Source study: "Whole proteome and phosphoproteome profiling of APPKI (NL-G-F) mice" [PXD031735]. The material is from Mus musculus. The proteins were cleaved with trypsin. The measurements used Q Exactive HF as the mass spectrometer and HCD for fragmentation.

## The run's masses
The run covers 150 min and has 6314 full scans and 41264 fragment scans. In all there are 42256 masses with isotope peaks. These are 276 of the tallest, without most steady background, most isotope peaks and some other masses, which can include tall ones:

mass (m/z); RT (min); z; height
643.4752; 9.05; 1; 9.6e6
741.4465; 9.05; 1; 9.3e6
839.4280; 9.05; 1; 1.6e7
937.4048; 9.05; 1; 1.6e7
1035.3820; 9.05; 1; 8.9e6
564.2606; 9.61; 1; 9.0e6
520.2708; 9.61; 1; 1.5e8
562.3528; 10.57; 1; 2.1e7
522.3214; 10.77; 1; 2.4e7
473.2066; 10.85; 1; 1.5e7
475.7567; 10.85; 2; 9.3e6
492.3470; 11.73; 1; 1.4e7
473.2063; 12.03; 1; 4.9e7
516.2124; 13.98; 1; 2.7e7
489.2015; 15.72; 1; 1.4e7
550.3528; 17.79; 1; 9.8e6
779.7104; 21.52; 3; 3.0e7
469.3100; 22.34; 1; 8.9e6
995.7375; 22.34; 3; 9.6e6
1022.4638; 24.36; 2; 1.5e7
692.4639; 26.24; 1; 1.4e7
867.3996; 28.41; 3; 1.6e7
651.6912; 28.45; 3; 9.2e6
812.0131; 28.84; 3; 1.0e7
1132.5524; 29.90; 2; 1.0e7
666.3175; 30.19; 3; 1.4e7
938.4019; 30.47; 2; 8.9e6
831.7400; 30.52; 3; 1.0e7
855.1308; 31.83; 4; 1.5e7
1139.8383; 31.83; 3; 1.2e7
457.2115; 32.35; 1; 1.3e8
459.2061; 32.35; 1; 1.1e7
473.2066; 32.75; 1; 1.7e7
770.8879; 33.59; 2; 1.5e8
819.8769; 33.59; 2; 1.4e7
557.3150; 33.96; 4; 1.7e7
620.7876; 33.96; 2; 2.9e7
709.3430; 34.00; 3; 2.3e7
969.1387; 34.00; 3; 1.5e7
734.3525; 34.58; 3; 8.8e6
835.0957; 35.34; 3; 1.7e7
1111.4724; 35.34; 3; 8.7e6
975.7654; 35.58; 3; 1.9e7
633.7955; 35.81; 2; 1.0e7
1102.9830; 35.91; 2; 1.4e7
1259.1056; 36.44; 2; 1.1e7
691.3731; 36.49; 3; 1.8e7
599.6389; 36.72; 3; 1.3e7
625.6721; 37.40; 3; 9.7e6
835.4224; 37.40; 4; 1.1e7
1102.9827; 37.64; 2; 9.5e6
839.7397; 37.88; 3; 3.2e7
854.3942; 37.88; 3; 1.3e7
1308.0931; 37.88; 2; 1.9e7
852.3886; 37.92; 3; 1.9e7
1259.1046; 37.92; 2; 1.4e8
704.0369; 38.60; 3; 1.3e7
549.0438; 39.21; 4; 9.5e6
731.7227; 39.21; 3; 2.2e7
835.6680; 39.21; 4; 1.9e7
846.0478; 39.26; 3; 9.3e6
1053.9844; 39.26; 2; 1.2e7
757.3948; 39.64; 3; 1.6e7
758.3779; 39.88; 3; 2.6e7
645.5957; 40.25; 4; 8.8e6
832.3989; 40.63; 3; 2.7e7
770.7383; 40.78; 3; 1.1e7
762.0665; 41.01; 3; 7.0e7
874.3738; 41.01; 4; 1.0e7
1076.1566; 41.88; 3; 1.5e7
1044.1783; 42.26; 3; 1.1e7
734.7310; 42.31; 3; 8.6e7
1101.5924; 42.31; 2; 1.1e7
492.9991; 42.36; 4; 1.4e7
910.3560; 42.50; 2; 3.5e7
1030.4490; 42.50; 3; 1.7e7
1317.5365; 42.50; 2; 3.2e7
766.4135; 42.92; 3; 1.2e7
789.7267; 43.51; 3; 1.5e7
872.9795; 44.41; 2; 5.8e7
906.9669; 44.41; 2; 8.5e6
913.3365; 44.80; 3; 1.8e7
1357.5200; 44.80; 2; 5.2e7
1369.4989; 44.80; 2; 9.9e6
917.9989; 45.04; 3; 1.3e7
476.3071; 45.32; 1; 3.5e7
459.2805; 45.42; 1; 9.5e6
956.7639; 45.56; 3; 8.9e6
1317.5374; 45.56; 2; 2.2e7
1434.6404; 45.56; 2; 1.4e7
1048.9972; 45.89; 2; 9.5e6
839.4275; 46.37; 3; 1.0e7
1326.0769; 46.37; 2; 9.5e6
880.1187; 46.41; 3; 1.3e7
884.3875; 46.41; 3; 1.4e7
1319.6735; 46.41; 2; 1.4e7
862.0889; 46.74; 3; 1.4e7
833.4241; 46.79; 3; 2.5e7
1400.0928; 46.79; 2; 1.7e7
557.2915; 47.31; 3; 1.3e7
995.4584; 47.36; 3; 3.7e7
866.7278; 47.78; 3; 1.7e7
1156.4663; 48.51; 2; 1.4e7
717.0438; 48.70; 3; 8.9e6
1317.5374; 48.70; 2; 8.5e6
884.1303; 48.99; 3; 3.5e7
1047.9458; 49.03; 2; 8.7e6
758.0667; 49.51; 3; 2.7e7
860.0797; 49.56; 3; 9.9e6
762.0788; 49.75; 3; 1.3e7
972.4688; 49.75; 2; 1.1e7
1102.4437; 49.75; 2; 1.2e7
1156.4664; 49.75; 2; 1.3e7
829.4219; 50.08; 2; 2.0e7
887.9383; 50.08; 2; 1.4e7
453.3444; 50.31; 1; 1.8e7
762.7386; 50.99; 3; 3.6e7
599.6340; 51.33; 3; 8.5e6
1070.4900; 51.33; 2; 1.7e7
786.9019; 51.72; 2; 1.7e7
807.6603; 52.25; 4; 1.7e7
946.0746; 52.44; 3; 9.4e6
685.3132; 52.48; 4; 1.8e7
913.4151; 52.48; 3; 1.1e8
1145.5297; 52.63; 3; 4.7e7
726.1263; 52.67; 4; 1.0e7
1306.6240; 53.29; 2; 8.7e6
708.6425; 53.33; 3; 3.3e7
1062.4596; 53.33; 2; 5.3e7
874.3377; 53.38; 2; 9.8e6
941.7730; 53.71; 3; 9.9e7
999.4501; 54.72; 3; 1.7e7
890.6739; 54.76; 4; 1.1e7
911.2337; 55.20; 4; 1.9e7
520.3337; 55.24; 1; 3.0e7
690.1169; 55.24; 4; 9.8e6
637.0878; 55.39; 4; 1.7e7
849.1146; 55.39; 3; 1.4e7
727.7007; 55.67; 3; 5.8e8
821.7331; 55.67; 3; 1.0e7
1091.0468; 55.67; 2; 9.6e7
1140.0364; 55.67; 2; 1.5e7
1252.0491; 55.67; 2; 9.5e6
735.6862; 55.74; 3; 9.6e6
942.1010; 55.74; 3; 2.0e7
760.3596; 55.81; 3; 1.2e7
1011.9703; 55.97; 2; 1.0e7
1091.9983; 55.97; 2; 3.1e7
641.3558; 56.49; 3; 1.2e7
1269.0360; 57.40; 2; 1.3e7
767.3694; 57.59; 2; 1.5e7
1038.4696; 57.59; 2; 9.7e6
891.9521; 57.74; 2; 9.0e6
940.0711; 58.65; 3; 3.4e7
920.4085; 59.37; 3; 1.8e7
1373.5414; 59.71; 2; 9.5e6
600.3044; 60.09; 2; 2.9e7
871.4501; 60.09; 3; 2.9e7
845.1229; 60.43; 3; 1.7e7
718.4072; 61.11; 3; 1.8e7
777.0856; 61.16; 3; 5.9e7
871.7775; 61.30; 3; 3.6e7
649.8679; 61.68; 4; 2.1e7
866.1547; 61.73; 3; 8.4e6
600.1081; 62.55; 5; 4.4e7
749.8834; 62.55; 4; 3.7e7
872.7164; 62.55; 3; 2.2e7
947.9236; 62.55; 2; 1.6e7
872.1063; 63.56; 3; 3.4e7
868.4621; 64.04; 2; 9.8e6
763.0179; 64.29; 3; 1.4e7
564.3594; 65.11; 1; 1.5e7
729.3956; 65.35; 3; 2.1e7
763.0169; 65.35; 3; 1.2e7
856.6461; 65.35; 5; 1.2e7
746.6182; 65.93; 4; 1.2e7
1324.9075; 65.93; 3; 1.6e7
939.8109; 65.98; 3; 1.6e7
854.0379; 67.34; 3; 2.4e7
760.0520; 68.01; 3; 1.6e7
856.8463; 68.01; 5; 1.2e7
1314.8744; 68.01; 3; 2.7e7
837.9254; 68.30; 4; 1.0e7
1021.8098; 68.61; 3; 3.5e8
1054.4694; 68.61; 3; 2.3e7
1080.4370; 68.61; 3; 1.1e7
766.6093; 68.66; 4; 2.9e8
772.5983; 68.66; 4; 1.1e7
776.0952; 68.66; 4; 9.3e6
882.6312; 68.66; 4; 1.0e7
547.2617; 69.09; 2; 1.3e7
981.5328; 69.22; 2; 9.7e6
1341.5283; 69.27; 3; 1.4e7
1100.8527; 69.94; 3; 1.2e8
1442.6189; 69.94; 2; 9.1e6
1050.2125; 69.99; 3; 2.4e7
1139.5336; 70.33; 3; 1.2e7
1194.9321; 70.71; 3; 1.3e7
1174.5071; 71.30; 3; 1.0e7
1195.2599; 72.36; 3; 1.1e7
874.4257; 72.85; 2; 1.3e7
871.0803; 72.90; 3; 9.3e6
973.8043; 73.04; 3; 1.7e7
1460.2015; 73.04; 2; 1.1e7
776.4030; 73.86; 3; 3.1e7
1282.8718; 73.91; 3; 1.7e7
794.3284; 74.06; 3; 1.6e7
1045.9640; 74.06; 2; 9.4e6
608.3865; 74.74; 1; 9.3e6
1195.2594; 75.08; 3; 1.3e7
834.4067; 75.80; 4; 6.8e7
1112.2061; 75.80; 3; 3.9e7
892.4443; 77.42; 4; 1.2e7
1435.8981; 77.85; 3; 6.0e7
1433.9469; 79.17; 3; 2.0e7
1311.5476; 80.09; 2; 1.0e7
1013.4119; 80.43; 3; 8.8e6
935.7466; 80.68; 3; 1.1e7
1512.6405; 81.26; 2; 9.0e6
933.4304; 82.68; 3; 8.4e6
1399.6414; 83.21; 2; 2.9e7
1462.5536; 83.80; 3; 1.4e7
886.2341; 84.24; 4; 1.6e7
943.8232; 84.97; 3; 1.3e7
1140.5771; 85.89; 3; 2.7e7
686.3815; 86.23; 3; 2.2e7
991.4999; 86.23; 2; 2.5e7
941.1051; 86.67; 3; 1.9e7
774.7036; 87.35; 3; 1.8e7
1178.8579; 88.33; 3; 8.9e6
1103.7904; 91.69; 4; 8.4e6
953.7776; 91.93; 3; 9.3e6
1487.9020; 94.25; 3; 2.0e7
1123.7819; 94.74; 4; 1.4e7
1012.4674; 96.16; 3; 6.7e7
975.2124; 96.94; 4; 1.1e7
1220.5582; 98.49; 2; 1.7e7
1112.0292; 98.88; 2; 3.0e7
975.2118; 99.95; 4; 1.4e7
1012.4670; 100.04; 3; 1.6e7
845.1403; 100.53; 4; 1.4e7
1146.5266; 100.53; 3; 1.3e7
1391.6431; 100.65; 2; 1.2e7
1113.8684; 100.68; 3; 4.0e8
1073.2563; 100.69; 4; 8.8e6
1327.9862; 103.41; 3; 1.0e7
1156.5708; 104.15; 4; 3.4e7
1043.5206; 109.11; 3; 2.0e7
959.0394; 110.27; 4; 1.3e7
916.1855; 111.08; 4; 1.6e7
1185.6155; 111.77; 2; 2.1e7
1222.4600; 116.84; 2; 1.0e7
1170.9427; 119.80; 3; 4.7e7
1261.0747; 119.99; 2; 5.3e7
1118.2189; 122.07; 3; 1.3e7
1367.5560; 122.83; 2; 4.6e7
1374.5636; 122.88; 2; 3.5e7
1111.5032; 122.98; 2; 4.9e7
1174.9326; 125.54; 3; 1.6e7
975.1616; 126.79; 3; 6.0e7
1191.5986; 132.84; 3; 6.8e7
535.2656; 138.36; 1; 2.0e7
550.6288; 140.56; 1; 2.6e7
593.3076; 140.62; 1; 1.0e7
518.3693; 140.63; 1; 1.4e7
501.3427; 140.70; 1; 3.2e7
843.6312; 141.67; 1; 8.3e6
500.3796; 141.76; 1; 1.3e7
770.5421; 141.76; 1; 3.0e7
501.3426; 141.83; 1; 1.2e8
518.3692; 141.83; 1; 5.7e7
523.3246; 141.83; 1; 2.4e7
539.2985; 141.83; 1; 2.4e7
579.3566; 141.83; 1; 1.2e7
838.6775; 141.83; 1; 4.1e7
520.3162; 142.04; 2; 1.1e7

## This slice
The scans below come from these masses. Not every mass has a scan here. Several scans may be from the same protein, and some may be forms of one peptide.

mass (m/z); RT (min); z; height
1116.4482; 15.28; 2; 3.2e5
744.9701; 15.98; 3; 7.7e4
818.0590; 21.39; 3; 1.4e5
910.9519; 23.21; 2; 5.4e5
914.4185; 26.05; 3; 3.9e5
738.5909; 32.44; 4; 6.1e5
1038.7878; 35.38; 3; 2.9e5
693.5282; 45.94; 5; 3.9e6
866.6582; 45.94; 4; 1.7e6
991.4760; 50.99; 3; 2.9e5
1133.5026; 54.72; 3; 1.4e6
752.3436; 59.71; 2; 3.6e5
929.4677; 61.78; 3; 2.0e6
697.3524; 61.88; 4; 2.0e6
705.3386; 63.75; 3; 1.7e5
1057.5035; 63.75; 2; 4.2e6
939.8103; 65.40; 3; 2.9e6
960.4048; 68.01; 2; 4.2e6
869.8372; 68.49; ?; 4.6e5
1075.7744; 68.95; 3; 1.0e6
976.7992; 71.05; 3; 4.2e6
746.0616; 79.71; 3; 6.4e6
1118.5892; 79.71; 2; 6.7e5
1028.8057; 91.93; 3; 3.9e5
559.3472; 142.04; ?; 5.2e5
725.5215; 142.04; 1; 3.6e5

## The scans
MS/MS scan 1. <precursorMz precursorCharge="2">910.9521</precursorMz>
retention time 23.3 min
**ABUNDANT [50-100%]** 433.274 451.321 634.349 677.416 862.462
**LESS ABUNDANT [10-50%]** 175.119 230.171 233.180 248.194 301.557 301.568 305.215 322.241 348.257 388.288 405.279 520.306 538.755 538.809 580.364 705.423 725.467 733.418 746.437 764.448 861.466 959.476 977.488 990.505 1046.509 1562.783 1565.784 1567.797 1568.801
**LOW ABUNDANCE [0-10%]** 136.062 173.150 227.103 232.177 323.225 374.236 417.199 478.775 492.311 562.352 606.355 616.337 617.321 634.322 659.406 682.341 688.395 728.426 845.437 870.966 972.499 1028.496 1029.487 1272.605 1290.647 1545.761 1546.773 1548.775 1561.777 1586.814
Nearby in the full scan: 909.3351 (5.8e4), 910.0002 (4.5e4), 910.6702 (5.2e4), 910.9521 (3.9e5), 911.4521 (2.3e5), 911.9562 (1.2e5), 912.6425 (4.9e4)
Peak labels: 451.32: y1 +K(tmtpro); 580.36: y2 +E; 677.42: y3 +P; 433.27: b1 +(tmtpro)-Q; 520.31: b2 +S; 634.35: b3 +N; 733.42: b4 +V; 862.46: b5 +E; 977.49: b6 +D; 562.35: y2-H2O; 659.41: y3-H2O; 746.44: y4-H3PO4; 861.47: y5-H3PO4; 990.51: y6-H3PO4; 1290.65: y9-H3PO4; 616.34: b3-H2O; 617.32: b3-NH3; 845.44: b5-NH3; 959.48: b6-H2O; 1046.51: b7-H3PO4; 1272.61: b9-H3PO4; 405.28: a1; 492.31: a2; 606.36: a3; 705.42: a4; 227.10: internal-PE; 305.22: intact tag
Leading candidate: (tmtpro)-QSNVEDS(ph)PEK(tmtpro)
Conf.: secure

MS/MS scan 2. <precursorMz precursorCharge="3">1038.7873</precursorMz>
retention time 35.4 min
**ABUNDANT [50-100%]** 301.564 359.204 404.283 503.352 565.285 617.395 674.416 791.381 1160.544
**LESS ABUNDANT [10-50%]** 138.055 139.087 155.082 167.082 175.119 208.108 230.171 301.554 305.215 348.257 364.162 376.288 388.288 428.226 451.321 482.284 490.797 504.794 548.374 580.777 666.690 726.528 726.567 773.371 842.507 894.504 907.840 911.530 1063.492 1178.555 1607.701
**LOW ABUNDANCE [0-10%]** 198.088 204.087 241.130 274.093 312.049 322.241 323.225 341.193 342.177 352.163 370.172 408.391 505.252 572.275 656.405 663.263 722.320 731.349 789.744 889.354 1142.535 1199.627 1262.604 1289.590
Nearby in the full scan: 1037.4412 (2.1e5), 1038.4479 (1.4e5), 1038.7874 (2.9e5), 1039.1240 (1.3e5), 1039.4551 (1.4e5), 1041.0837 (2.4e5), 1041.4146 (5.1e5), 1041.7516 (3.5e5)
Peak labels: 175.12: y1 +R; 359.20: y3 +PS; 663.26: y5 +HS(ph); 889.35: y7 +PE; 404.28: b1 +(tmtpro)-V; 503.35: b2 +V; 617.40: b3 +N; 674.42: b4 +G; 842.51: b6 +PA; 341.19: y3-H2O; 342.18: y3-NH3; 428.23: y4-H3PO4; 565.29: y5-H3PO4; 791.38: y7-H3PO4; 1063.49: y10-H3PO4; 1160.54: y11-H3PO4; 580.78: y11-H3PO4++; 1289.59: y12-H3PO4; 656.41: b4-H2O; 911.53: b7-H3PO4; 376.29: a1; 155.08: internal-GP; 364.16: internal-PEH; 370.17: internal-PGSQ; 305.22: intact tag
Leading candidate: (tmtpro)-VVNGPAS(ph)PSESTSEEPGSQPEHS(ph)PSR via the M+1 peak
Conf.: secure

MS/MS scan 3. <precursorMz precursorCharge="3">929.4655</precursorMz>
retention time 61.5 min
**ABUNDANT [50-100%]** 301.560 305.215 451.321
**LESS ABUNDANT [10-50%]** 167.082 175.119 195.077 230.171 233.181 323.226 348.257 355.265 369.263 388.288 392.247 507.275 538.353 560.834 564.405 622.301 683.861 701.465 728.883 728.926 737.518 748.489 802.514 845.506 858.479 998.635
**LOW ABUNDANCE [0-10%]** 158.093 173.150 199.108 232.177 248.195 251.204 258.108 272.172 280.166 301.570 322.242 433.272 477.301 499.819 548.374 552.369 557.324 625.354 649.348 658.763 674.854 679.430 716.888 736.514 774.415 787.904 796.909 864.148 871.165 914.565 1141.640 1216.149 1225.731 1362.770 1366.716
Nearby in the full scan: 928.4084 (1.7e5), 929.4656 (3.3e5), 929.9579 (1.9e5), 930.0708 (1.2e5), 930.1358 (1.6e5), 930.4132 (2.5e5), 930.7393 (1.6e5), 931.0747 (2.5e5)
Peak labels: 451.32: y1 +K(tmtpro); 564.41: y2 +L; 701.47: y3 +H; 802.51: y4 +T; 998.64: y6 +PV; 499.82: y6++; 392.25: b1 +(tmtpro)-S; 507.28: b2 +D; 622.30: b3 +D; 1141.64: b5 +SK(tmtpro); 649.35: b7-H3PO4++; 305.22: intact tag
Leading candidate: (tmtpro)-SDDSK(tmtpro)SS(ph)S(ph)PEPVTHLK(tmtpro)
Conf.: uncertain
Also possible: (tmtpro)-SDDSK(tmtpro)S(ph)SS(ph)PEPVTHLK(tmtpro) (outside chance); (tmtpro)-SDDS(ph)K(tmtpro)SSS(ph)PEPVTHLK(tmtpro) (outside chance); (tmtpro)-SDDSK(tmtpro)S(ph)S(ph)SPEPVTHLK(tmtpro) (outside chance)
The peaks do not settle the modification site.

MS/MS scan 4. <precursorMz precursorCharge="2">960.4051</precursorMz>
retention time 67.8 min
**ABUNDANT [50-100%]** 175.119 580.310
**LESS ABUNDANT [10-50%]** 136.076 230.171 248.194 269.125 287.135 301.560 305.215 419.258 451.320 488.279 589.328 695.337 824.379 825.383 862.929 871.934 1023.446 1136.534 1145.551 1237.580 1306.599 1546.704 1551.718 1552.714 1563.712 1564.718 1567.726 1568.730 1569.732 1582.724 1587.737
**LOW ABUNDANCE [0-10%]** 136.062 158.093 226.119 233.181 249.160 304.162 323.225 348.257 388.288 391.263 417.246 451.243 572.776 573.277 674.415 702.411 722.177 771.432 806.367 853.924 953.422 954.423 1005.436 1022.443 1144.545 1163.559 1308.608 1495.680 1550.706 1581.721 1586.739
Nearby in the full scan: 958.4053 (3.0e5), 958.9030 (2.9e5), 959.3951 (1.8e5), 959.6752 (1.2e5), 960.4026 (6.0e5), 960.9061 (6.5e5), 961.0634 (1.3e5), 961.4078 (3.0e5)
Peak labels: 175.12: y1 +R; 304.16: y2 +E; 417.25: y3 +I; 580.31: y4 +Y; 695.34: y5 +D; 824.38: y6 +E; 953.42: y7 +E; 419.26: b1 +(tmtpro)-N; 158.09: y1-NH3; 287.14: y2-NH3; 806.37: y6-H2O; 1022.44: y8-H3PO4; 488.28: b2-H3PO4; 589.33: b3-H3PO4; 702.41: b4-H3PO4; 391.26: a1; 136.08: Imm-Y; 305.22: intact tag; 825.38: y6 13C
Leading candidate: (tmtpro)-NS(ph)TLS(ph)EEDYIER
Conf.: favoured
Also possible: (tmtpro)-NST(ph)LS(ph)EEDYIER (outside chance)
The peaks do not settle the modification site.

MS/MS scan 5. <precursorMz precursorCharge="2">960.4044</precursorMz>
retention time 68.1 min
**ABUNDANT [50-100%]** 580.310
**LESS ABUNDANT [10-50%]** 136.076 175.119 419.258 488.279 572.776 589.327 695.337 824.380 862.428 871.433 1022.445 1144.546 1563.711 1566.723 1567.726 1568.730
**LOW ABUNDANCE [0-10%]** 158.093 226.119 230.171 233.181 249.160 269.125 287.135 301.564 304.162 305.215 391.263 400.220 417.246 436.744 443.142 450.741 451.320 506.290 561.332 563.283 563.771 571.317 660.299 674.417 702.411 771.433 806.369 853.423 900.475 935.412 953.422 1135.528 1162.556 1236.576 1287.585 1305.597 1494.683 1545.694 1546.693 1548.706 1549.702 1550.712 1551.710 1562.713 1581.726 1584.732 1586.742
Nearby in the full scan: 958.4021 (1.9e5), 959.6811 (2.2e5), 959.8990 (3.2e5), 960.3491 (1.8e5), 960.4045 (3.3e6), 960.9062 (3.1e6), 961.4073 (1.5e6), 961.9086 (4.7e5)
Peak labels: 175.12: y1 +R; 304.16: y2 +E; 417.25: y3 +I; 580.31: y4 +Y; 695.34: y5 +D; 824.38: y6 +E; 953.42: y7 +E; 419.26: b1 +(tmtpro)-N; 158.09: y1-NH3; 287.14: y2-NH3; 400.22: y3-NH3; 563.28: y4-NH3; 806.37: y6-H2O; 935.41: y7-H2O; 1022.45: y8-H3PO4; 1135.53: y9-H3PO4; 1236.58: y10-H3PO4; 488.28: b2-H3PO4; 589.33: b3-H3PO4; 702.41: b4-H3PO4; 391.26: a1; 136.08: Imm-Y; 305.22: intact tag
Leading candidate: (tmtpro)-NS(ph)TLS(ph)EEDYIER
Conf.: favoured
Also possible: (tmtpro)-NST(ph)LS(ph)EEDYIER (outside chance)
The peaks do not settle the modification site.

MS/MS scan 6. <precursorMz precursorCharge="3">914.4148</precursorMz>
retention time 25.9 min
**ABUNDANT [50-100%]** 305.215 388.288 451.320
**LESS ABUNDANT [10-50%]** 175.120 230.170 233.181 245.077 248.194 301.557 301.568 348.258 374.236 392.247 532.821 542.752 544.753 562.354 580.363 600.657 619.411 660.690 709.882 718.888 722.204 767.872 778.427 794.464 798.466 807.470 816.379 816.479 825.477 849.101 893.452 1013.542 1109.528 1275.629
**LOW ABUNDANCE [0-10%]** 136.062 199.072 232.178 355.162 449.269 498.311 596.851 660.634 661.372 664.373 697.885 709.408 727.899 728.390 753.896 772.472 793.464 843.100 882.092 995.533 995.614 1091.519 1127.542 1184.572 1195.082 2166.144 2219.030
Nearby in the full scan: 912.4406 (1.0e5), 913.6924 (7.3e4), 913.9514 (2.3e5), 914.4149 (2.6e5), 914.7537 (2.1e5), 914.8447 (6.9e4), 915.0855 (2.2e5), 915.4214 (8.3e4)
Peak labels: 451.32: y1 +K(tmtpro); 580.36: y2 +E; 709.41: y3 +E; 392.25: b1 +(tmtpro)-S; 449.27: b2 +G; 995.61: b4 +K(tmtpro)N; 498.31: b4++; 767.87: b8++; 562.35: y2-H2O; 778.43: y4-H3PO4; 893.45: y5-H3PO4; 1109.53: y7-H3PO4; 532.82: b5-H3PO4++; 596.85: b6-H3PO4++; 661.37: b7-H3PO4++; 718.89: b8-H3PO4++; 305.22: intact tag
Leading candidate: (tmtpro)-SGK(tmtpro)NS(ph)QEDSEDS(ph)EEK(tmtpro)
Conf.: secure

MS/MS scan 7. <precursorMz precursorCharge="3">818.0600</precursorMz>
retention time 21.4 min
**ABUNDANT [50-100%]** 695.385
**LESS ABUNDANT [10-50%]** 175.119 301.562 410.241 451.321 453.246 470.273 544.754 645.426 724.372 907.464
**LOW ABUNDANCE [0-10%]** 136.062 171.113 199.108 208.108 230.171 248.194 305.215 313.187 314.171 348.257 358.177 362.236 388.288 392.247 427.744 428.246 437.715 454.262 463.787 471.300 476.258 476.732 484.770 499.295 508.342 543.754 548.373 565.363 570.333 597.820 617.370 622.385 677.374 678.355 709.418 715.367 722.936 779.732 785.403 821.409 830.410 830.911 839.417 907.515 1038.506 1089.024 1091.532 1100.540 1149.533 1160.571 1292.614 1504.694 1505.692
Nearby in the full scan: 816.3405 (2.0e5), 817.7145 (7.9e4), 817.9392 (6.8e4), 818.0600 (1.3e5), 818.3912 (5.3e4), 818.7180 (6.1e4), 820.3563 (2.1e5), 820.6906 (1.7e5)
Peak labels: 175.12: y1 +R; 470.27: y4 +PPT; 695.39: y7 +GPA; 907.46: y9 +PD; 362.24: b1 +(tmtpro)-G; 499.30: b2 +H; 570.33: b3 +A; 484.77: b7++; 597.82: b9++ +PE; 453.25: y4-NH3; 677.37: y7-H2O; 678.36: y7-NH3; 1160.57: y12-H3PO4; 476.26: b7-NH3++; 724.37: b12-H3PO4++; 830.41: b14-H3PO4++; 471.30: a2; 785.40: precursor-H3PO4+++; 171.11: internal-PT-CO; 199.11: internal-PT; 305.22: intact tag; 830.91: b14-H3PO4++ 13C
Leading candidate: (tmtpro)-GHAGGQRPEPSS(ph)PDGPAPPTR
Conf.: probable
Also possible: (tmtpro)-GHAGGQRPEPS(ph)SPDGPAPPTR (outside chance)
The peaks do not settle the modification site.

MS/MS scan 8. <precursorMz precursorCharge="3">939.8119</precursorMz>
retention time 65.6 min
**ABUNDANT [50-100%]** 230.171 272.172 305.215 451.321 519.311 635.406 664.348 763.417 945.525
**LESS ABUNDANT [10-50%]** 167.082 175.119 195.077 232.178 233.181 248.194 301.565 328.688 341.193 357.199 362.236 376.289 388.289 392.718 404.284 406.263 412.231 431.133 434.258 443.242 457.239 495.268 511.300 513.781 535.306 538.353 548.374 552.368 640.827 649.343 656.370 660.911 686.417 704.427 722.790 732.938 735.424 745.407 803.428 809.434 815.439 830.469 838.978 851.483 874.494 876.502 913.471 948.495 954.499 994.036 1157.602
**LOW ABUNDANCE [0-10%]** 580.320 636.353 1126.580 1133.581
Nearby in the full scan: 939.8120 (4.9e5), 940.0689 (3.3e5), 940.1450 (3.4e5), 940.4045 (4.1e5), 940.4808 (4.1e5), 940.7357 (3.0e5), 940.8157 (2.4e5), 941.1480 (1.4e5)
Peak labels: 451.32: y1 +K(tmtpro); 538.35: y2 +S; 635.41: y3 +P; 406.26: b1 +(tmtpro)-T; 535.31: b2 +E; 664.35: b3 +E; 763.42: b4 +V; 876.50: b5 +L; 704.43: y4-H3PO4; 660.91: y7-H3PO4++; 732.94: y9-H3PO4++; 838.98: y11-H3PO4++; 745.41: b4-H2O; 945.53: b6-H3PO4; 1157.60: b8-H3PO4; 636.35: a3; 735.42: a4; 305.22: intact tag
Leading candidate: (tmtpro)-TEEVLS(ph)PDGSPSK(tmtpro)S(ph)PSK(tmtpro)
Conf.: probable
Also possible: (tmtpro)-TEEVLS(ph)PDGSPS(ph)K(tmtpro)SPSK(tmtpro) (outside chance)
The peaks do not settle the modification site.

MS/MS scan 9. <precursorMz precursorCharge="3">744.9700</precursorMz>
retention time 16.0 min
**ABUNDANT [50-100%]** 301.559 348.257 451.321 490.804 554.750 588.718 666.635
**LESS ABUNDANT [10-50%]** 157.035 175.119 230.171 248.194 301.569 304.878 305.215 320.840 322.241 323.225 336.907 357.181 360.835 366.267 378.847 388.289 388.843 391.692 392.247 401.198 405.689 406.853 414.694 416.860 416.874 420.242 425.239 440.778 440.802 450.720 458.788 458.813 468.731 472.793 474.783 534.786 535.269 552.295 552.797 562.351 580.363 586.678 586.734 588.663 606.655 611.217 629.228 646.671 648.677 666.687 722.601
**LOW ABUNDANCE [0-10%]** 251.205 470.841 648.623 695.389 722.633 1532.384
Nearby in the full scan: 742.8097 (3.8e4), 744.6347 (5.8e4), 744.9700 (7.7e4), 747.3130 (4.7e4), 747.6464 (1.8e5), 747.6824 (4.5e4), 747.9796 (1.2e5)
Peak labels: 451.32: y1 +K(tmtpro); 580.36: y2 +E; 695.39: y3 +D; 420.24: b1 +(tmtpro)-D; 535.27: b2 +D; 562.35: y2-H2O; 414.69: b5-H3PO4++; 392.25: a1; 305.22: intact tag
Leading candidate: (tmtpro)-DDSHS(ph)AEDS(ph)EDEK(tmtpro) via the M+1 peak
Conf.: outside chance
Also possible: (tmtpro)-DDS(ph)HSAEDS(ph)EDEK(tmtpro) via the M+1 peak (outside chance)
The peaks do not settle the modification site.

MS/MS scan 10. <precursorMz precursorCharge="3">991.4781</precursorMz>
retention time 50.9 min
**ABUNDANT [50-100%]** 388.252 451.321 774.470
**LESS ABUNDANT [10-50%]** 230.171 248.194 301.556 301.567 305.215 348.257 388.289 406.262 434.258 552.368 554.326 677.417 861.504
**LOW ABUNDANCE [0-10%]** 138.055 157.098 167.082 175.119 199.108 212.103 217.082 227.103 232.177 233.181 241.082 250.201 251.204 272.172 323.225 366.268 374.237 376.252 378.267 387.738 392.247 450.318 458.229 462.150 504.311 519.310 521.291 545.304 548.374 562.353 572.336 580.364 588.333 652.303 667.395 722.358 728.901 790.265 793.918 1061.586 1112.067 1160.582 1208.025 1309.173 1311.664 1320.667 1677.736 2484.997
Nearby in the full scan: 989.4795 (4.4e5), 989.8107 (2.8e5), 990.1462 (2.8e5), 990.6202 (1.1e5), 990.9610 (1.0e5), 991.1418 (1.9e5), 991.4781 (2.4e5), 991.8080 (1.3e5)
Peak labels: 451.32: y1 +K(tmtpro); 580.36: y2 +E; 677.42: y3 +P; 774.47: y4 +P; 387.74: y4++; 861.50: y5 +S; 1061.59: y7 +AE; 562.35: y2-H2O; 652.30: b3-H3PO4; 305.22: intact tag
Leading candidate: (tmtpro)-T(ph)PS(ph)PK(tmtpro)EEDEEAESPPEK(tmtpro) via the M+1 peak
Conf.: probable

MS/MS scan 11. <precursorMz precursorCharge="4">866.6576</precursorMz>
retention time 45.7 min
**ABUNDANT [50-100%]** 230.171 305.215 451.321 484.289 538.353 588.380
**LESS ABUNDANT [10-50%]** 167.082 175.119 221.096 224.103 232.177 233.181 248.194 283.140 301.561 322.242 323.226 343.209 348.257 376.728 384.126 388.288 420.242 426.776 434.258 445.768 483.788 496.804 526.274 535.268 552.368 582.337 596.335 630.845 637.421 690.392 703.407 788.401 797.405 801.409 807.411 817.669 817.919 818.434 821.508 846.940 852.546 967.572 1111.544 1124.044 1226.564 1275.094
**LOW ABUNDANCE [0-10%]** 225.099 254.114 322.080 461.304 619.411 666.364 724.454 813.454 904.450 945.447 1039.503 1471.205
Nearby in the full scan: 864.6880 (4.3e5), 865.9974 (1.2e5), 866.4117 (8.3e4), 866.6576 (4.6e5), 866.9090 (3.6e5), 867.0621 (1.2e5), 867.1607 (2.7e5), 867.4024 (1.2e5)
Peak labels: 451.32: y1 +K(tmtpro); 588.38: y2 +H; 703.41: y3 +D; 818.43: y4 +D; 690.39: y6++ +EK(tmtpro); 852.55: b2 +(tmtpro)-K(tmtpro)D; 426.78: b2++; 967.57: b3 +D; 484.29: b3++; 596.34: b5++ +SH; 801.41: y4-NH3; 846.94: y9-H3PO4++; 904.45: y10-H3PO4++; 630.85: b6-H3PO4++; 666.36: b7-H3PO4++; 788.40: b9-H3PO4++; 305.22: intact tag
Leading candidate: (tmtpro)-K(tmtpro)DDSHS(ph)AEDS(ph)EDEK(tmtpro)DDHK(tmtpro)
Conf.: probable

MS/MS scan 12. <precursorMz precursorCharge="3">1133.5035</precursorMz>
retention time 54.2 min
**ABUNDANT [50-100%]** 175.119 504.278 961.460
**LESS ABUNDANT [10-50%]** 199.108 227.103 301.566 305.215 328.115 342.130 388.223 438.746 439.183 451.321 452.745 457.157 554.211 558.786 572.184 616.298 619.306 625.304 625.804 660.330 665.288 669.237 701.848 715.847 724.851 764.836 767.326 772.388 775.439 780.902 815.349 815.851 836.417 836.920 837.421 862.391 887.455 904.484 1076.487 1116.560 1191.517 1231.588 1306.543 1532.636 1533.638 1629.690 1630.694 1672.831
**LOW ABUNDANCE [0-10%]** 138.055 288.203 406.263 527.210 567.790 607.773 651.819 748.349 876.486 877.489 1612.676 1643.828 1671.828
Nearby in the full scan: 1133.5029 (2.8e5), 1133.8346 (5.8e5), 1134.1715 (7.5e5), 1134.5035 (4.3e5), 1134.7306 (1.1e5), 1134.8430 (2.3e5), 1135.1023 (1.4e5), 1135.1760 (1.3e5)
Peak labels: 175.12: y1 +R; 504.28: y4 +TVE; 619.31: y5 +D; 748.35: y6 +E; 862.39: y7 +N; 961.46: y8 +V; 1076.49: y9 +D; 1191.52: y10 +D; 1306.54: y11 +D; 1532.64: y13 +PE; 1629.69: y14 +P; 815.35: y14++; 406.26: b1 +(tmtpro)-T; 607.77: b8++; 665.29: b9++ +D; 764.84: b11++ +AQ; 775.44: b5-H3PO4; 388.22: b5-H3PO4++; 904.48: b6-H3PO4; 452.75: b6-H3PO4++; 1116.56: b8-H3PO4; 558.79: b8-H3PO4++; 1231.59: b9-H3PO4; 616.30: b9-H3PO4++; 651.82: b10-H3PO4++; 715.85: b11-H3PO4++; 772.39: b12-H3PO4++; 1671.83: b13-H3PO4; 836.42: b13-H3PO4++; 199.11: internal-EP-CO; 227.10: internal-EP; 328.12: internal-PDD; 342.13: internal-EPD; 439.18: internal-PPED; 457.16: internal-EPDD; 527.21: internal-PDDAQ; 554.21: internal-PPEDD; 572.18: internal-PEDDD; 669.24: internal-PPEDDD; 305.22: intact tag; 815.85: y14++ 13C; 836.92: b13-H3PO4++ 13C; 837.42: b13-H3PO4++ 13C2; 1533.64: y13 13C; 1630.69: y14 13C; 1672.83: b13-H3PO4 13C
Leading candidate: (tmtpro)-TSRGS(ph)EPDDAQLQPPEDDDVNEDTVER
Conf.: favoured
Also possible: (tmtpro)-TS(ph)RGSEPDDAQLQPPEDDDVNEDTVER (outside chance)
The peaks do not settle the modification site.

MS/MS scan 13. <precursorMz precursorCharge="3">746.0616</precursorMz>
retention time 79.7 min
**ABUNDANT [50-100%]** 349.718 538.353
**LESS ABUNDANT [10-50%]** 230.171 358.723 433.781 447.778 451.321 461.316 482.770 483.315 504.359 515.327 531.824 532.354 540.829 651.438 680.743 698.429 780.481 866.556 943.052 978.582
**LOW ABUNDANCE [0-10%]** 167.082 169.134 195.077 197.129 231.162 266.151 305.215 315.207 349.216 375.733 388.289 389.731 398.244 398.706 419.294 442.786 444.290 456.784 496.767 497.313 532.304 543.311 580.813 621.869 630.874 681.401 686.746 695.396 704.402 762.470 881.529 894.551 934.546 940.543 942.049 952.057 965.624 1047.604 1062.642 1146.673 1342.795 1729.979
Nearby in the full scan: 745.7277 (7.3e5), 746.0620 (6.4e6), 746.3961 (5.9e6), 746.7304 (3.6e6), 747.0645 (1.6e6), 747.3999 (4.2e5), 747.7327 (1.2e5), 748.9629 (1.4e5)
Peak labels: 451.32: y1 +K(tmtpro); 538.35: y2 +S; 651.44: y3 +L; 780.48: y4 +E; 881.53: y5 +T; 978.58: y6 +P; 461.32: b1 +(tmtpro)-R; 231.16: b1++; 532.35: b2 +A; 315.21: b3++ +P; 398.71: b4++ +S(ph); 496.77: b6++ +PV; 762.47: y4-H2O; 1047.60: y7-H3PO4; 1146.67: y8-H3PO4; 1342.80: y10-H3PO4; 515.33: b2-NH3; 698.43: b4-H3PO4; 349.72: b4-H3PO4++; 398.24: b5-H3PO4++; 894.55: b6-H3PO4; 447.78: b6-H3PO4++; 497.31: b7-H3PO4++; 580.81: b8-H3PO4++; 504.36: a2; 169.13: internal-PV-CO; 197.13: internal-PV; 305.22: intact tag
Leading candidate: (tmtpro)-RAPS(ph)PVVS(ph)PTELSK(tmtpro)
Conf.: secure

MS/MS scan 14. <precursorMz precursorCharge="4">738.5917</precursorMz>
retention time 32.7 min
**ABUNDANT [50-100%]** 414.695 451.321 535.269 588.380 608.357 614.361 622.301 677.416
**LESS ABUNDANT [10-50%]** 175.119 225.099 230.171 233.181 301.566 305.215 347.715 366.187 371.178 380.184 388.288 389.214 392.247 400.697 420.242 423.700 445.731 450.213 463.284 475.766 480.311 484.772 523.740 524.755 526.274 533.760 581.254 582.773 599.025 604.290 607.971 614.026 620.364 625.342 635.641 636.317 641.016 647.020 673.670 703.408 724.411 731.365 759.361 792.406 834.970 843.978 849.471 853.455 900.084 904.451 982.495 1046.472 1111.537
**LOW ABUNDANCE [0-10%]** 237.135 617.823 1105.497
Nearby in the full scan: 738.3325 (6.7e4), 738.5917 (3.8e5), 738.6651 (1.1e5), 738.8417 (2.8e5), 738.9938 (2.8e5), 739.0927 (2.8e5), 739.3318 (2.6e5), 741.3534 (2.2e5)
Relative to scan 11, this peptide measures about 512.26 Da lighter. Shared peaks include that scan's y1, y2 and y3.
Peak labels: 451.32: y1 +K(tmtpro); 588.38: y2 +H; 703.41: y3 +D; 420.24: b1 +(tmtpro)-D; 535.27: b2 +D; 622.30: b3 +S; 759.36: b4 +H; 380.18: b4++; 423.70: b5++ +S; 1046.47: b7 +AE; 523.74: b7++; 581.25: b8++ +D; 904.45: y10-H3PO4++; 604.29: b3-H2O; 371.18: b4-H2O++; 414.70: b5-H2O++; 450.21: b6-H2O++; 392.25: a1; 731.37: a4; 792.41: internal-DEK(tmtpro)D; 305.22: intact tag
Leading candidate: (tmtpro)-DDSHSAEDS(ph)EDEK(tmtpro)DDHK(tmtpro)
Conf.: secure

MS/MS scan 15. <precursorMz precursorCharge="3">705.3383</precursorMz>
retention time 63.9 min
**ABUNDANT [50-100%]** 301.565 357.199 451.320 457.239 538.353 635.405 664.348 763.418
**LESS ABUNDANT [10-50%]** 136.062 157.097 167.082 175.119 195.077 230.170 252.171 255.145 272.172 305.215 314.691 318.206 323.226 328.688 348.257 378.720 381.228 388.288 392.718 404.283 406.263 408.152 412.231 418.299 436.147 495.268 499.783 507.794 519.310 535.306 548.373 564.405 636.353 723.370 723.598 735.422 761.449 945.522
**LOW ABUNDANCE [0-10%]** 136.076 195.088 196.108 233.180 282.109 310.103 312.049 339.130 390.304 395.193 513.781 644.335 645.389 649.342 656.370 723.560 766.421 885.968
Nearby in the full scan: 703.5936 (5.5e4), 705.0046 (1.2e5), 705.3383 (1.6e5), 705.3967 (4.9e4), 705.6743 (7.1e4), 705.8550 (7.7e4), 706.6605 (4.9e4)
Compared with scan 8, this peptide measures about 703.42 Da lighter. Recurring here: that scan's b1, b2, b3, b4, y1, y2 and y3.
Peak labels: 451.32: y1 +K(tmtpro); 538.35: y2 +S; 635.41: y3 +P; 318.21: y3++; 406.26: b1 +(tmtpro)-T; 535.31: b2 +E; 664.35: b3 +E; 763.42: b4 +V; 761.45: y5-H3PO4; 381.23: y5-H3PO4++; 945.52: b6-H3PO4; 636.35: a3; 735.42: a4; 305.22: intact tag
Leading candidate: (tmtpro)-TEEVLS(ph)PDGS(ph)PSK(tmtpro)
Conf.: secure

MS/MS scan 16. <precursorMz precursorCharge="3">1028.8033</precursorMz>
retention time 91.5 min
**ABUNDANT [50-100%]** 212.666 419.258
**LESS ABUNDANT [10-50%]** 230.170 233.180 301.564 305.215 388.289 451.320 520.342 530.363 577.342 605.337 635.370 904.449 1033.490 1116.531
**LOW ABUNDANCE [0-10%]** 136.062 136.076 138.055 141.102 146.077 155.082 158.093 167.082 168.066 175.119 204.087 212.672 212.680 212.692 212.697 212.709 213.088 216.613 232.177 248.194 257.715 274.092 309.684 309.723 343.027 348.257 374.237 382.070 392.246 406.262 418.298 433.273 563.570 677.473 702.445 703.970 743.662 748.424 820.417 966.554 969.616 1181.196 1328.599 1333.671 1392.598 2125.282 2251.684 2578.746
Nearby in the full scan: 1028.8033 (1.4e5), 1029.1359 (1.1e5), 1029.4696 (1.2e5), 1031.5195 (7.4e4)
Peak labels: 451.32: y1 +K(tmtpro); 419.26: b1 +(tmtpro)-N; 605.34: b2 +W; 904.45: b5 +PSD; 1033.49: b6 +E; 1392.60: b9 +M(ox)PD; 520.34: y2-H3PO4; 635.37: y3-H3PO4; 1116.53: b7-CH4SO; 577.34: a2; 305.22: intact tag
Leading candidate: (tmtpro)-NWPSDEM(ox)PDFPK(tmtpro)S(ph)DDS(ph)K(tmtpro) via the M+1 peak
Conf.: secure

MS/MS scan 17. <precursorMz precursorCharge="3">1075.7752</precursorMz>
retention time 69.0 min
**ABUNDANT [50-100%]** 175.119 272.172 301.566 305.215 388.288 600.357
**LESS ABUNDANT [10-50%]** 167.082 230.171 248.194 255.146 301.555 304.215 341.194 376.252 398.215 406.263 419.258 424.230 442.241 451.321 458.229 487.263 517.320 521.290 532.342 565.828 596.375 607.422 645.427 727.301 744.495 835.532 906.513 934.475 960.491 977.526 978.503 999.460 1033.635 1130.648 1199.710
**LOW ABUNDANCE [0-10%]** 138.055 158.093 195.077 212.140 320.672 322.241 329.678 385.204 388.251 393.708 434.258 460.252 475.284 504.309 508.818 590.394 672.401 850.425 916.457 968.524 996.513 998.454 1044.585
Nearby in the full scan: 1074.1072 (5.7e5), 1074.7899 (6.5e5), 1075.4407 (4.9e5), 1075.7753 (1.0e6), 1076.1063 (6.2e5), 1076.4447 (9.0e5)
Peak labels: no assignments
Leading candidate: no peptide assigned

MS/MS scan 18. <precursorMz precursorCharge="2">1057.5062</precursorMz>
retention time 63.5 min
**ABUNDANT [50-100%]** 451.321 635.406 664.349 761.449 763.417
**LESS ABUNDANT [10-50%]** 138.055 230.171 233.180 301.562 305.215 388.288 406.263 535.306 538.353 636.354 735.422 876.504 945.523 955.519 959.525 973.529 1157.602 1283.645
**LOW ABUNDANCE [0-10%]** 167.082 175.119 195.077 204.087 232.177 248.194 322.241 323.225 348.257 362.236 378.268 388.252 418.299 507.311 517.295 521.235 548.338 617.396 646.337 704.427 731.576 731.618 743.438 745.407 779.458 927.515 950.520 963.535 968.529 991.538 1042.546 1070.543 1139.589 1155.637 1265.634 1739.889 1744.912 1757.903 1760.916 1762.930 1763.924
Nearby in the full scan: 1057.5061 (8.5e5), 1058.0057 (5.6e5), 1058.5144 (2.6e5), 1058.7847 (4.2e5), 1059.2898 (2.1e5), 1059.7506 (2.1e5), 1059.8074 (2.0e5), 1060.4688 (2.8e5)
The same neutral mass as scan 15, at another charge and at about the same time. The peaks in common include that scan's b1, b2, b3, b4, y1, y2 and y3.
Peak labels: 451.32: y1 +K(tmtpro); 538.35: y2 +S; 635.41: y3 +P; 406.26: b1 +(tmtpro)-T; 535.31: b2 +E; 664.35: b3 +E; 763.42: b4 +V; 876.50: b5 +L; 617.40: y3-H2O; 704.43: y4-H3PO4; 761.45: y5-H3PO4; 973.53: y7-H3PO4; 517.30: b2-H2O; 646.34: b3-H2O; 745.41: b4-H2O; 945.52: b6-H3PO4; 1157.60: b8-H3PO4; 378.27: a1; 507.31: a2; 636.35: a3; 735.42: a4; 305.22: intact tag
Leading candidate: (tmtpro)-TEEVLS(ph)PDGS(ph)PSK(tmtpro)
Conf.: secure

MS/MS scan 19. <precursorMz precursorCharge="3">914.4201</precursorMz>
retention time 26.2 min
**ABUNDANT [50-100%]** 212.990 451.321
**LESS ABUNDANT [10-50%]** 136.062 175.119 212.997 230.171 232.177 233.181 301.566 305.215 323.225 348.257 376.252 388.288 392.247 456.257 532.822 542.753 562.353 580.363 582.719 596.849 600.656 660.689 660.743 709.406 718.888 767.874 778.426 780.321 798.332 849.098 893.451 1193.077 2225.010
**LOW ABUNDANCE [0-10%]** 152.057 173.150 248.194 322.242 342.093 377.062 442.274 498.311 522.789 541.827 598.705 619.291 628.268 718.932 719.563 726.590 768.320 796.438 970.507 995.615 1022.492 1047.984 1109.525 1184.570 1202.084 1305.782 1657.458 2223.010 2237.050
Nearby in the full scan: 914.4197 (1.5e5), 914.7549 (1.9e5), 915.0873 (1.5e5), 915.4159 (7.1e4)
Same precursor as scan 6 and at about the same time. Recurring here: scan 6's b1, b4, b4++, b8++, y1, y2 and y3.
Peak labels: 451.32: y1 +K(tmtpro); 580.36: y2 +E; 709.41: y3 +E; 392.25: b1 +(tmtpro)-S; 995.62: b4 +GK(tmtpro)N; 498.31: b4++; 767.87: b8++; 562.35: y2-H2O; 778.43: y4-H3PO4; 893.45: y5-H3PO4; 1022.49: y6-H3PO4; 1109.53: y7-H3PO4; 532.82: b5-H3PO4++; 596.85: b6-H3PO4++; 718.89: b8-H3PO4++; 305.22: intact tag
Leading candidate: (tmtpro)-SGK(tmtpro)NS(ph)QEDSEDS(ph)EEK(tmtpro)
Conf.: probable
Also possible: (tmtpro)-SGK(tmtpro)NS(ph)QEDS(ph)EDSEEK(tmtpro) (outside chance)
The peaks do not settle the modification site.

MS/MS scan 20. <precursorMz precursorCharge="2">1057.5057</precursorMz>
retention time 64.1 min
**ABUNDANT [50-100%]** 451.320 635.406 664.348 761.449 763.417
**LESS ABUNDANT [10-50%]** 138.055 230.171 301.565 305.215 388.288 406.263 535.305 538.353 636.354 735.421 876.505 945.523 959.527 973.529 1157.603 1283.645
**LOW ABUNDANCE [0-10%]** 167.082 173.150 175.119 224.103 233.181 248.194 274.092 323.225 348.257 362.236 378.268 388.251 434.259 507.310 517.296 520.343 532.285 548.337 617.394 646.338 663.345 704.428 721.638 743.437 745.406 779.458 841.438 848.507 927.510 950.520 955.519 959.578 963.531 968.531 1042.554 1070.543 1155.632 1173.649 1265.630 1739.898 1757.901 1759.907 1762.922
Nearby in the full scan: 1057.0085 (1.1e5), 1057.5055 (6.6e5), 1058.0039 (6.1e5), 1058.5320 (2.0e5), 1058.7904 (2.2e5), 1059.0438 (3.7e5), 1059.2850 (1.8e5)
The same precursor as scan 18. Shared peaks include that scan's b1, b2, b3, b4, b5, y1, y2 and y3.
Peak labels: 451.32: y1 +K(tmtpro); 538.35: y2 +S; 635.41: y3 +P; 406.26: b1 +(tmtpro)-T; 535.31: b2 +E; 664.35: b3 +E; 763.42: b4 +V; 876.51: b5 +L; 520.34: y2-H2O; 617.39: y3-H2O; 704.43: y4-H3PO4; 761.45: y5-H3PO4; 973.53: y7-H3PO4; 517.30: b2-H2O; 646.34: b3-H2O; 745.41: b4-H2O; 945.52: b6-H3PO4; 1157.60: b8-H3PO4; 378.27: a1; 507.31: a2; 636.35: a3; 735.42: a4; 848.51: a5; 305.22: intact tag
Leading candidate: (tmtpro)-TEEVLS(ph)PDGS(ph)PSK(tmtpro)
Conf.: secure

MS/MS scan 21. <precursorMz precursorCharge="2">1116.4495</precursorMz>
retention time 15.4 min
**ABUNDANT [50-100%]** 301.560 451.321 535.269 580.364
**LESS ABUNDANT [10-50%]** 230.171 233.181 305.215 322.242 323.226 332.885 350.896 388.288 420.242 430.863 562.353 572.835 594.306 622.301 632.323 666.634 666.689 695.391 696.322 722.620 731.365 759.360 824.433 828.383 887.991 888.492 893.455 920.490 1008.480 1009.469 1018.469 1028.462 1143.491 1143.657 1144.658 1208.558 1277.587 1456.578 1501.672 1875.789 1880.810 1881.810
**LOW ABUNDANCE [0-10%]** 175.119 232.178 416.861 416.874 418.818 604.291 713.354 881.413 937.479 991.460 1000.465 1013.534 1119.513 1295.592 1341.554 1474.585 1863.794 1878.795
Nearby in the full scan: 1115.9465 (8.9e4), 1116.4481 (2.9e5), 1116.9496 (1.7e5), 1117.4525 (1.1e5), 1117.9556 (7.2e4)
Compared with scan 14, this peptide measures about 719.45 Da lighter. Recurring here: that scan's b1, b2, b3, b4 and y1.
Peak labels: 451.32: y1 +K(tmtpro); 580.36: y2 +E; 695.39: y3 +D; 824.43: y4 +E; 420.24: b1 +(tmtpro)-D; 535.27: b2 +D; 622.30: b3 +S; 759.36: b4 +H; 562.35: y2-H2O; 893.46: y5-H3PO4; 1008.48: y6-H3PO4; 1208.56: y8-H3PO4; 604.29: b3-H2O; 828.38: b5-H3PO4; 1028.46: b7-H3PO4; 1143.49: b8-H3PO4; 594.31: a3; 731.37: a4; 305.22: intact tag
Leading candidate: (tmtpro)-DDSHS(ph)AEDS(ph)EDEK(tmtpro)
Conf.: secure

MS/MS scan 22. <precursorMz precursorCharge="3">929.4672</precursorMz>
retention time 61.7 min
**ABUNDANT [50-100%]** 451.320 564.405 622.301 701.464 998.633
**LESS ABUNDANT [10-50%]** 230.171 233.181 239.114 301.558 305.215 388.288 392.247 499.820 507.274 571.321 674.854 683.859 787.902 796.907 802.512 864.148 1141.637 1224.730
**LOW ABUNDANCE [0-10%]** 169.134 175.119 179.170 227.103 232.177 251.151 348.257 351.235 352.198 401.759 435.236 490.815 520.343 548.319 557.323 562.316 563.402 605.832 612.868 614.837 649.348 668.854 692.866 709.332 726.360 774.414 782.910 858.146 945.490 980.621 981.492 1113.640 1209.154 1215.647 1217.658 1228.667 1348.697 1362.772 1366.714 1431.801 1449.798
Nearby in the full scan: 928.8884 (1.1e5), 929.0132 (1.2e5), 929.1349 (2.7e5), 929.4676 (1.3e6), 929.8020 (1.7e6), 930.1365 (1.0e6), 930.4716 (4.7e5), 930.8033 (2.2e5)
Peak labels: 451.32: y1 +K(tmtpro); 564.41: y2 +L; 701.46: y3 +H; 351.24: y3++; 802.51: y4 +T; 401.76: y4++; 998.63: y6 +PV; 499.82: y6++; 1224.73: y8 +PE; 612.87: y8++; 392.25: b1 +(tmtpro)-S; 507.27: b2 +D; 622.30: b3 +D; 709.33: b4 +S; 1141.64: b5 +K(tmtpro); 571.32: b5++; 1228.67: b6 +S; 614.84: b6++; 980.62: y6-H2O; 490.82: y6-H2O++; 562.32: b5-H2O++; 605.83: b6-H2O++; 649.35: b7-H3PO4++; 1113.64: a5; 227.10: internal-PE; 239.11: internal-TH; 251.15: internal-HL; 352.20: internal-THL; 435.24: internal-PVTH; 520.34: internal-SK(tmtpro); 548.32: internal-PVTHL; 305.22: intact tag
Leading candidate: (tmtpro)-SDDSK(tmtpro)SS(ph)S(ph)PEPVTHLK(tmtpro)
Conf.: probable
Also possible: (tmtpro)-SDDSK(tmtpro)S(ph)SS(ph)PEPVTHLK(tmtpro) (outside chance)
The peaks do not settle the modification site.

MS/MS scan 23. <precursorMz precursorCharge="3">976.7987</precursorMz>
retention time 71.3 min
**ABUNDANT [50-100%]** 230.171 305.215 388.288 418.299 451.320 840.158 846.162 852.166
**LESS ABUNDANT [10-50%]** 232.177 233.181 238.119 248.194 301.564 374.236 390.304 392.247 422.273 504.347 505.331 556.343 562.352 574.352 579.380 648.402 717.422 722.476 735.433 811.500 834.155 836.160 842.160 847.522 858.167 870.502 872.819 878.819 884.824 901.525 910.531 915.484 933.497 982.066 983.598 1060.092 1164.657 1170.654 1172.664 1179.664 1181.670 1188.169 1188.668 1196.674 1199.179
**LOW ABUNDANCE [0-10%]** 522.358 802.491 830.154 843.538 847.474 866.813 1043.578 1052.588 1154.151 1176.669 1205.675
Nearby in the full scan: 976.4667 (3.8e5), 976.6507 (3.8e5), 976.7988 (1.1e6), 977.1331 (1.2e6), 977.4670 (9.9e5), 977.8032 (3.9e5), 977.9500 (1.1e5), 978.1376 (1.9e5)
Peak labels: 451.32: y1 +K(tmtpro); 579.38: y2 +Q; 418.30: b1 +(tmtpro)-L; 505.33: b2 +S; 562.35: y2-NH3; 648.40: y3-H3PO4; 735.43: y4-H3PO4; 574.35: b3-H3PO4; 843.54: b5-H3PO4; 422.27: b5-H3PO4++; 390.30: a1; 305.22: intact tag
Leading candidate: (tmtpro)-LSS(ph)LRASTS(ph)K(tmtpro)S(ph)ESS(ph)QK(tmtpro)
Conf.: outside chance
Also possible: (tmtpro)-LSS(ph)LRAST(ph)S(ph)K(tmtpro)SESS(ph)QK(tmtpro) (outside chance); (tmtpro)-LSS(ph)LRAST(ph)SK(tmtpro)S(ph)ESS(ph)QK(tmtpro) (outside chance); (tmtpro)-LSS(ph)LRAS(ph)TS(ph)K(tmtpro)SESS(ph)QK(tmtpro) (outside chance)
The peaks do not settle the modification site.

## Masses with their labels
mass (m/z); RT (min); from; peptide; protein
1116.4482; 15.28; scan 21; (tmtpro)-DDSHS(ph)AEDS(ph)EDEK(tmtpro); Nucks1
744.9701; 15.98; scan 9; (tmtpro)-DDSHS(ph)AEDS(ph)EDEK(tmtpro) via the M+1 peak (only a guess); Nucks1, if the peptide is right
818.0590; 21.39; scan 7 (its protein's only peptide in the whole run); (tmtpro)-GHAGGQRPEPSS(ph)PDGPAPPTR (site uncertain); Rem2 (rests on one peptide)
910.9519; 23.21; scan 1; (tmtpro)-QSNVEDS(ph)PEK(tmtpro); Shank2
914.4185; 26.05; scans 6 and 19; (tmtpro)-SGK(tmtpro)NS(ph)QEDSEDS(ph)EEK(tmtpro); Nucks1
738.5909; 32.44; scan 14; (tmtpro)-DDSHSAEDS(ph)EDEK(tmtpro)DDHK(tmtpro); Nucks1
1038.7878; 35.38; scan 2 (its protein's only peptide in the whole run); (tmtpro)-VVNGPAS(ph)PSESTSEEPGSQPEHS(ph)PSR via the M+1 peak; Kndc1 (rests on one peptide)
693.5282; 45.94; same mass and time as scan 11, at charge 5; (tmtpro)-K(tmtpro)DDSHS(ph)AEDS(ph)EDEK(tmtpro)DDHK(tmtpro); Nucks1
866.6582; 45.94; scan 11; (tmtpro)-K(tmtpro)DDSHS(ph)AEDS(ph)EDEK(tmtpro)DDHK(tmtpro); Nucks1
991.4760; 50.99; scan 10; (tmtpro)-T(ph)PS(ph)PK(tmtpro)EEDEEAESPPEK(tmtpro) via the M+1 peak; Nucks1
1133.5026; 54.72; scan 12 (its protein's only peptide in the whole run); (tmtpro)-TSRGS(ph)EPDDAQLQPPEDDDVNEDTVER (site uncertain); Rell2 (rests on one peptide)
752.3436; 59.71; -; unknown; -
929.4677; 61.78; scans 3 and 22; (tmtpro)-SDDSK(tmtpro)SS(ph)S(ph)PEPVTHLK(tmtpro) (site uncertain); Arhgap1
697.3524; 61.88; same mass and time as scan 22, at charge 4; (tmtpro)-SDDSK(tmtpro)SS(ph)S(ph)PEPVTHLK(tmtpro) (site uncertain); Arhgap1
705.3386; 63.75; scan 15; (tmtpro)-TEEVLS(ph)PDGS(ph)PSK(tmtpro); Add3
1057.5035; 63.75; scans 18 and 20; (tmtpro)-TEEVLS(ph)PDGS(ph)PSK(tmtpro); Add3
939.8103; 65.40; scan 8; (tmtpro)-TEEVLS(ph)PDGSPSK(tmtpro)S(ph)PSK(tmtpro) (site uncertain); Add3
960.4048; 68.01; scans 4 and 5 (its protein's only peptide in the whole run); (tmtpro)-NS(ph)TLS(ph)EEDYIER (site uncertain); Bnip3 (rests on one peptide)
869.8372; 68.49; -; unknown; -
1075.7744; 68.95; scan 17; unknown; -
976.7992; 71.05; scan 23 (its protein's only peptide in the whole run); (tmtpro)-LSS(ph)LRASTS(ph)K(tmtpro)S(ph)ESS(ph)QK(tmtpro) (only a guess); Rps6, if the peptide is right (rests on one peptide)
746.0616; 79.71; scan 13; (tmtpro)-RAPS(ph)PVVS(ph)PTELSK(tmtpro); Shank2
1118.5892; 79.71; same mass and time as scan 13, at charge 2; (tmtpro)-RAPS(ph)PVVS(ph)PTELSK(tmtpro); Shank2
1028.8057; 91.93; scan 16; (tmtpro)-NWPSDEM(ox)PDFPK(tmtpro)S(ph)DDS(ph)K(tmtpro) via the M+1 peak; Arhgap1
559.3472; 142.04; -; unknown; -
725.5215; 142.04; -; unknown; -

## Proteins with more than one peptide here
- Scans 1 and 13: 2 peptides of SH3 and multiple ankyrin repeat domains protein 2 (Shank2, Q80Z38). These scans cover residues 642-651 and 1331-1344 of its 1476 residues.
- Scans 3, 16 and 22: 2 peptides of Rho GTPase-activating protein 1 (Arhgap1, Q5FWK3). These scans cover residues 32-59 of its 439 residues.
- Scans 6, 10, 11, 14, 19 and 21: 5 peptides of Nuclear ubiquitous casein and cyclin-dependent kinase substrate 1 (Nucks1, Q80XU3). These scans cover residues 50-64, 70-87 and 202-218 of its 234 residues. Scan 9 may belong here too.
- Scans 8, 15, 18 and 20: 2 peptides of Gamma-adducin (Add3, Q9QYB5). These scans cover residues 668-684 of its 706 residues.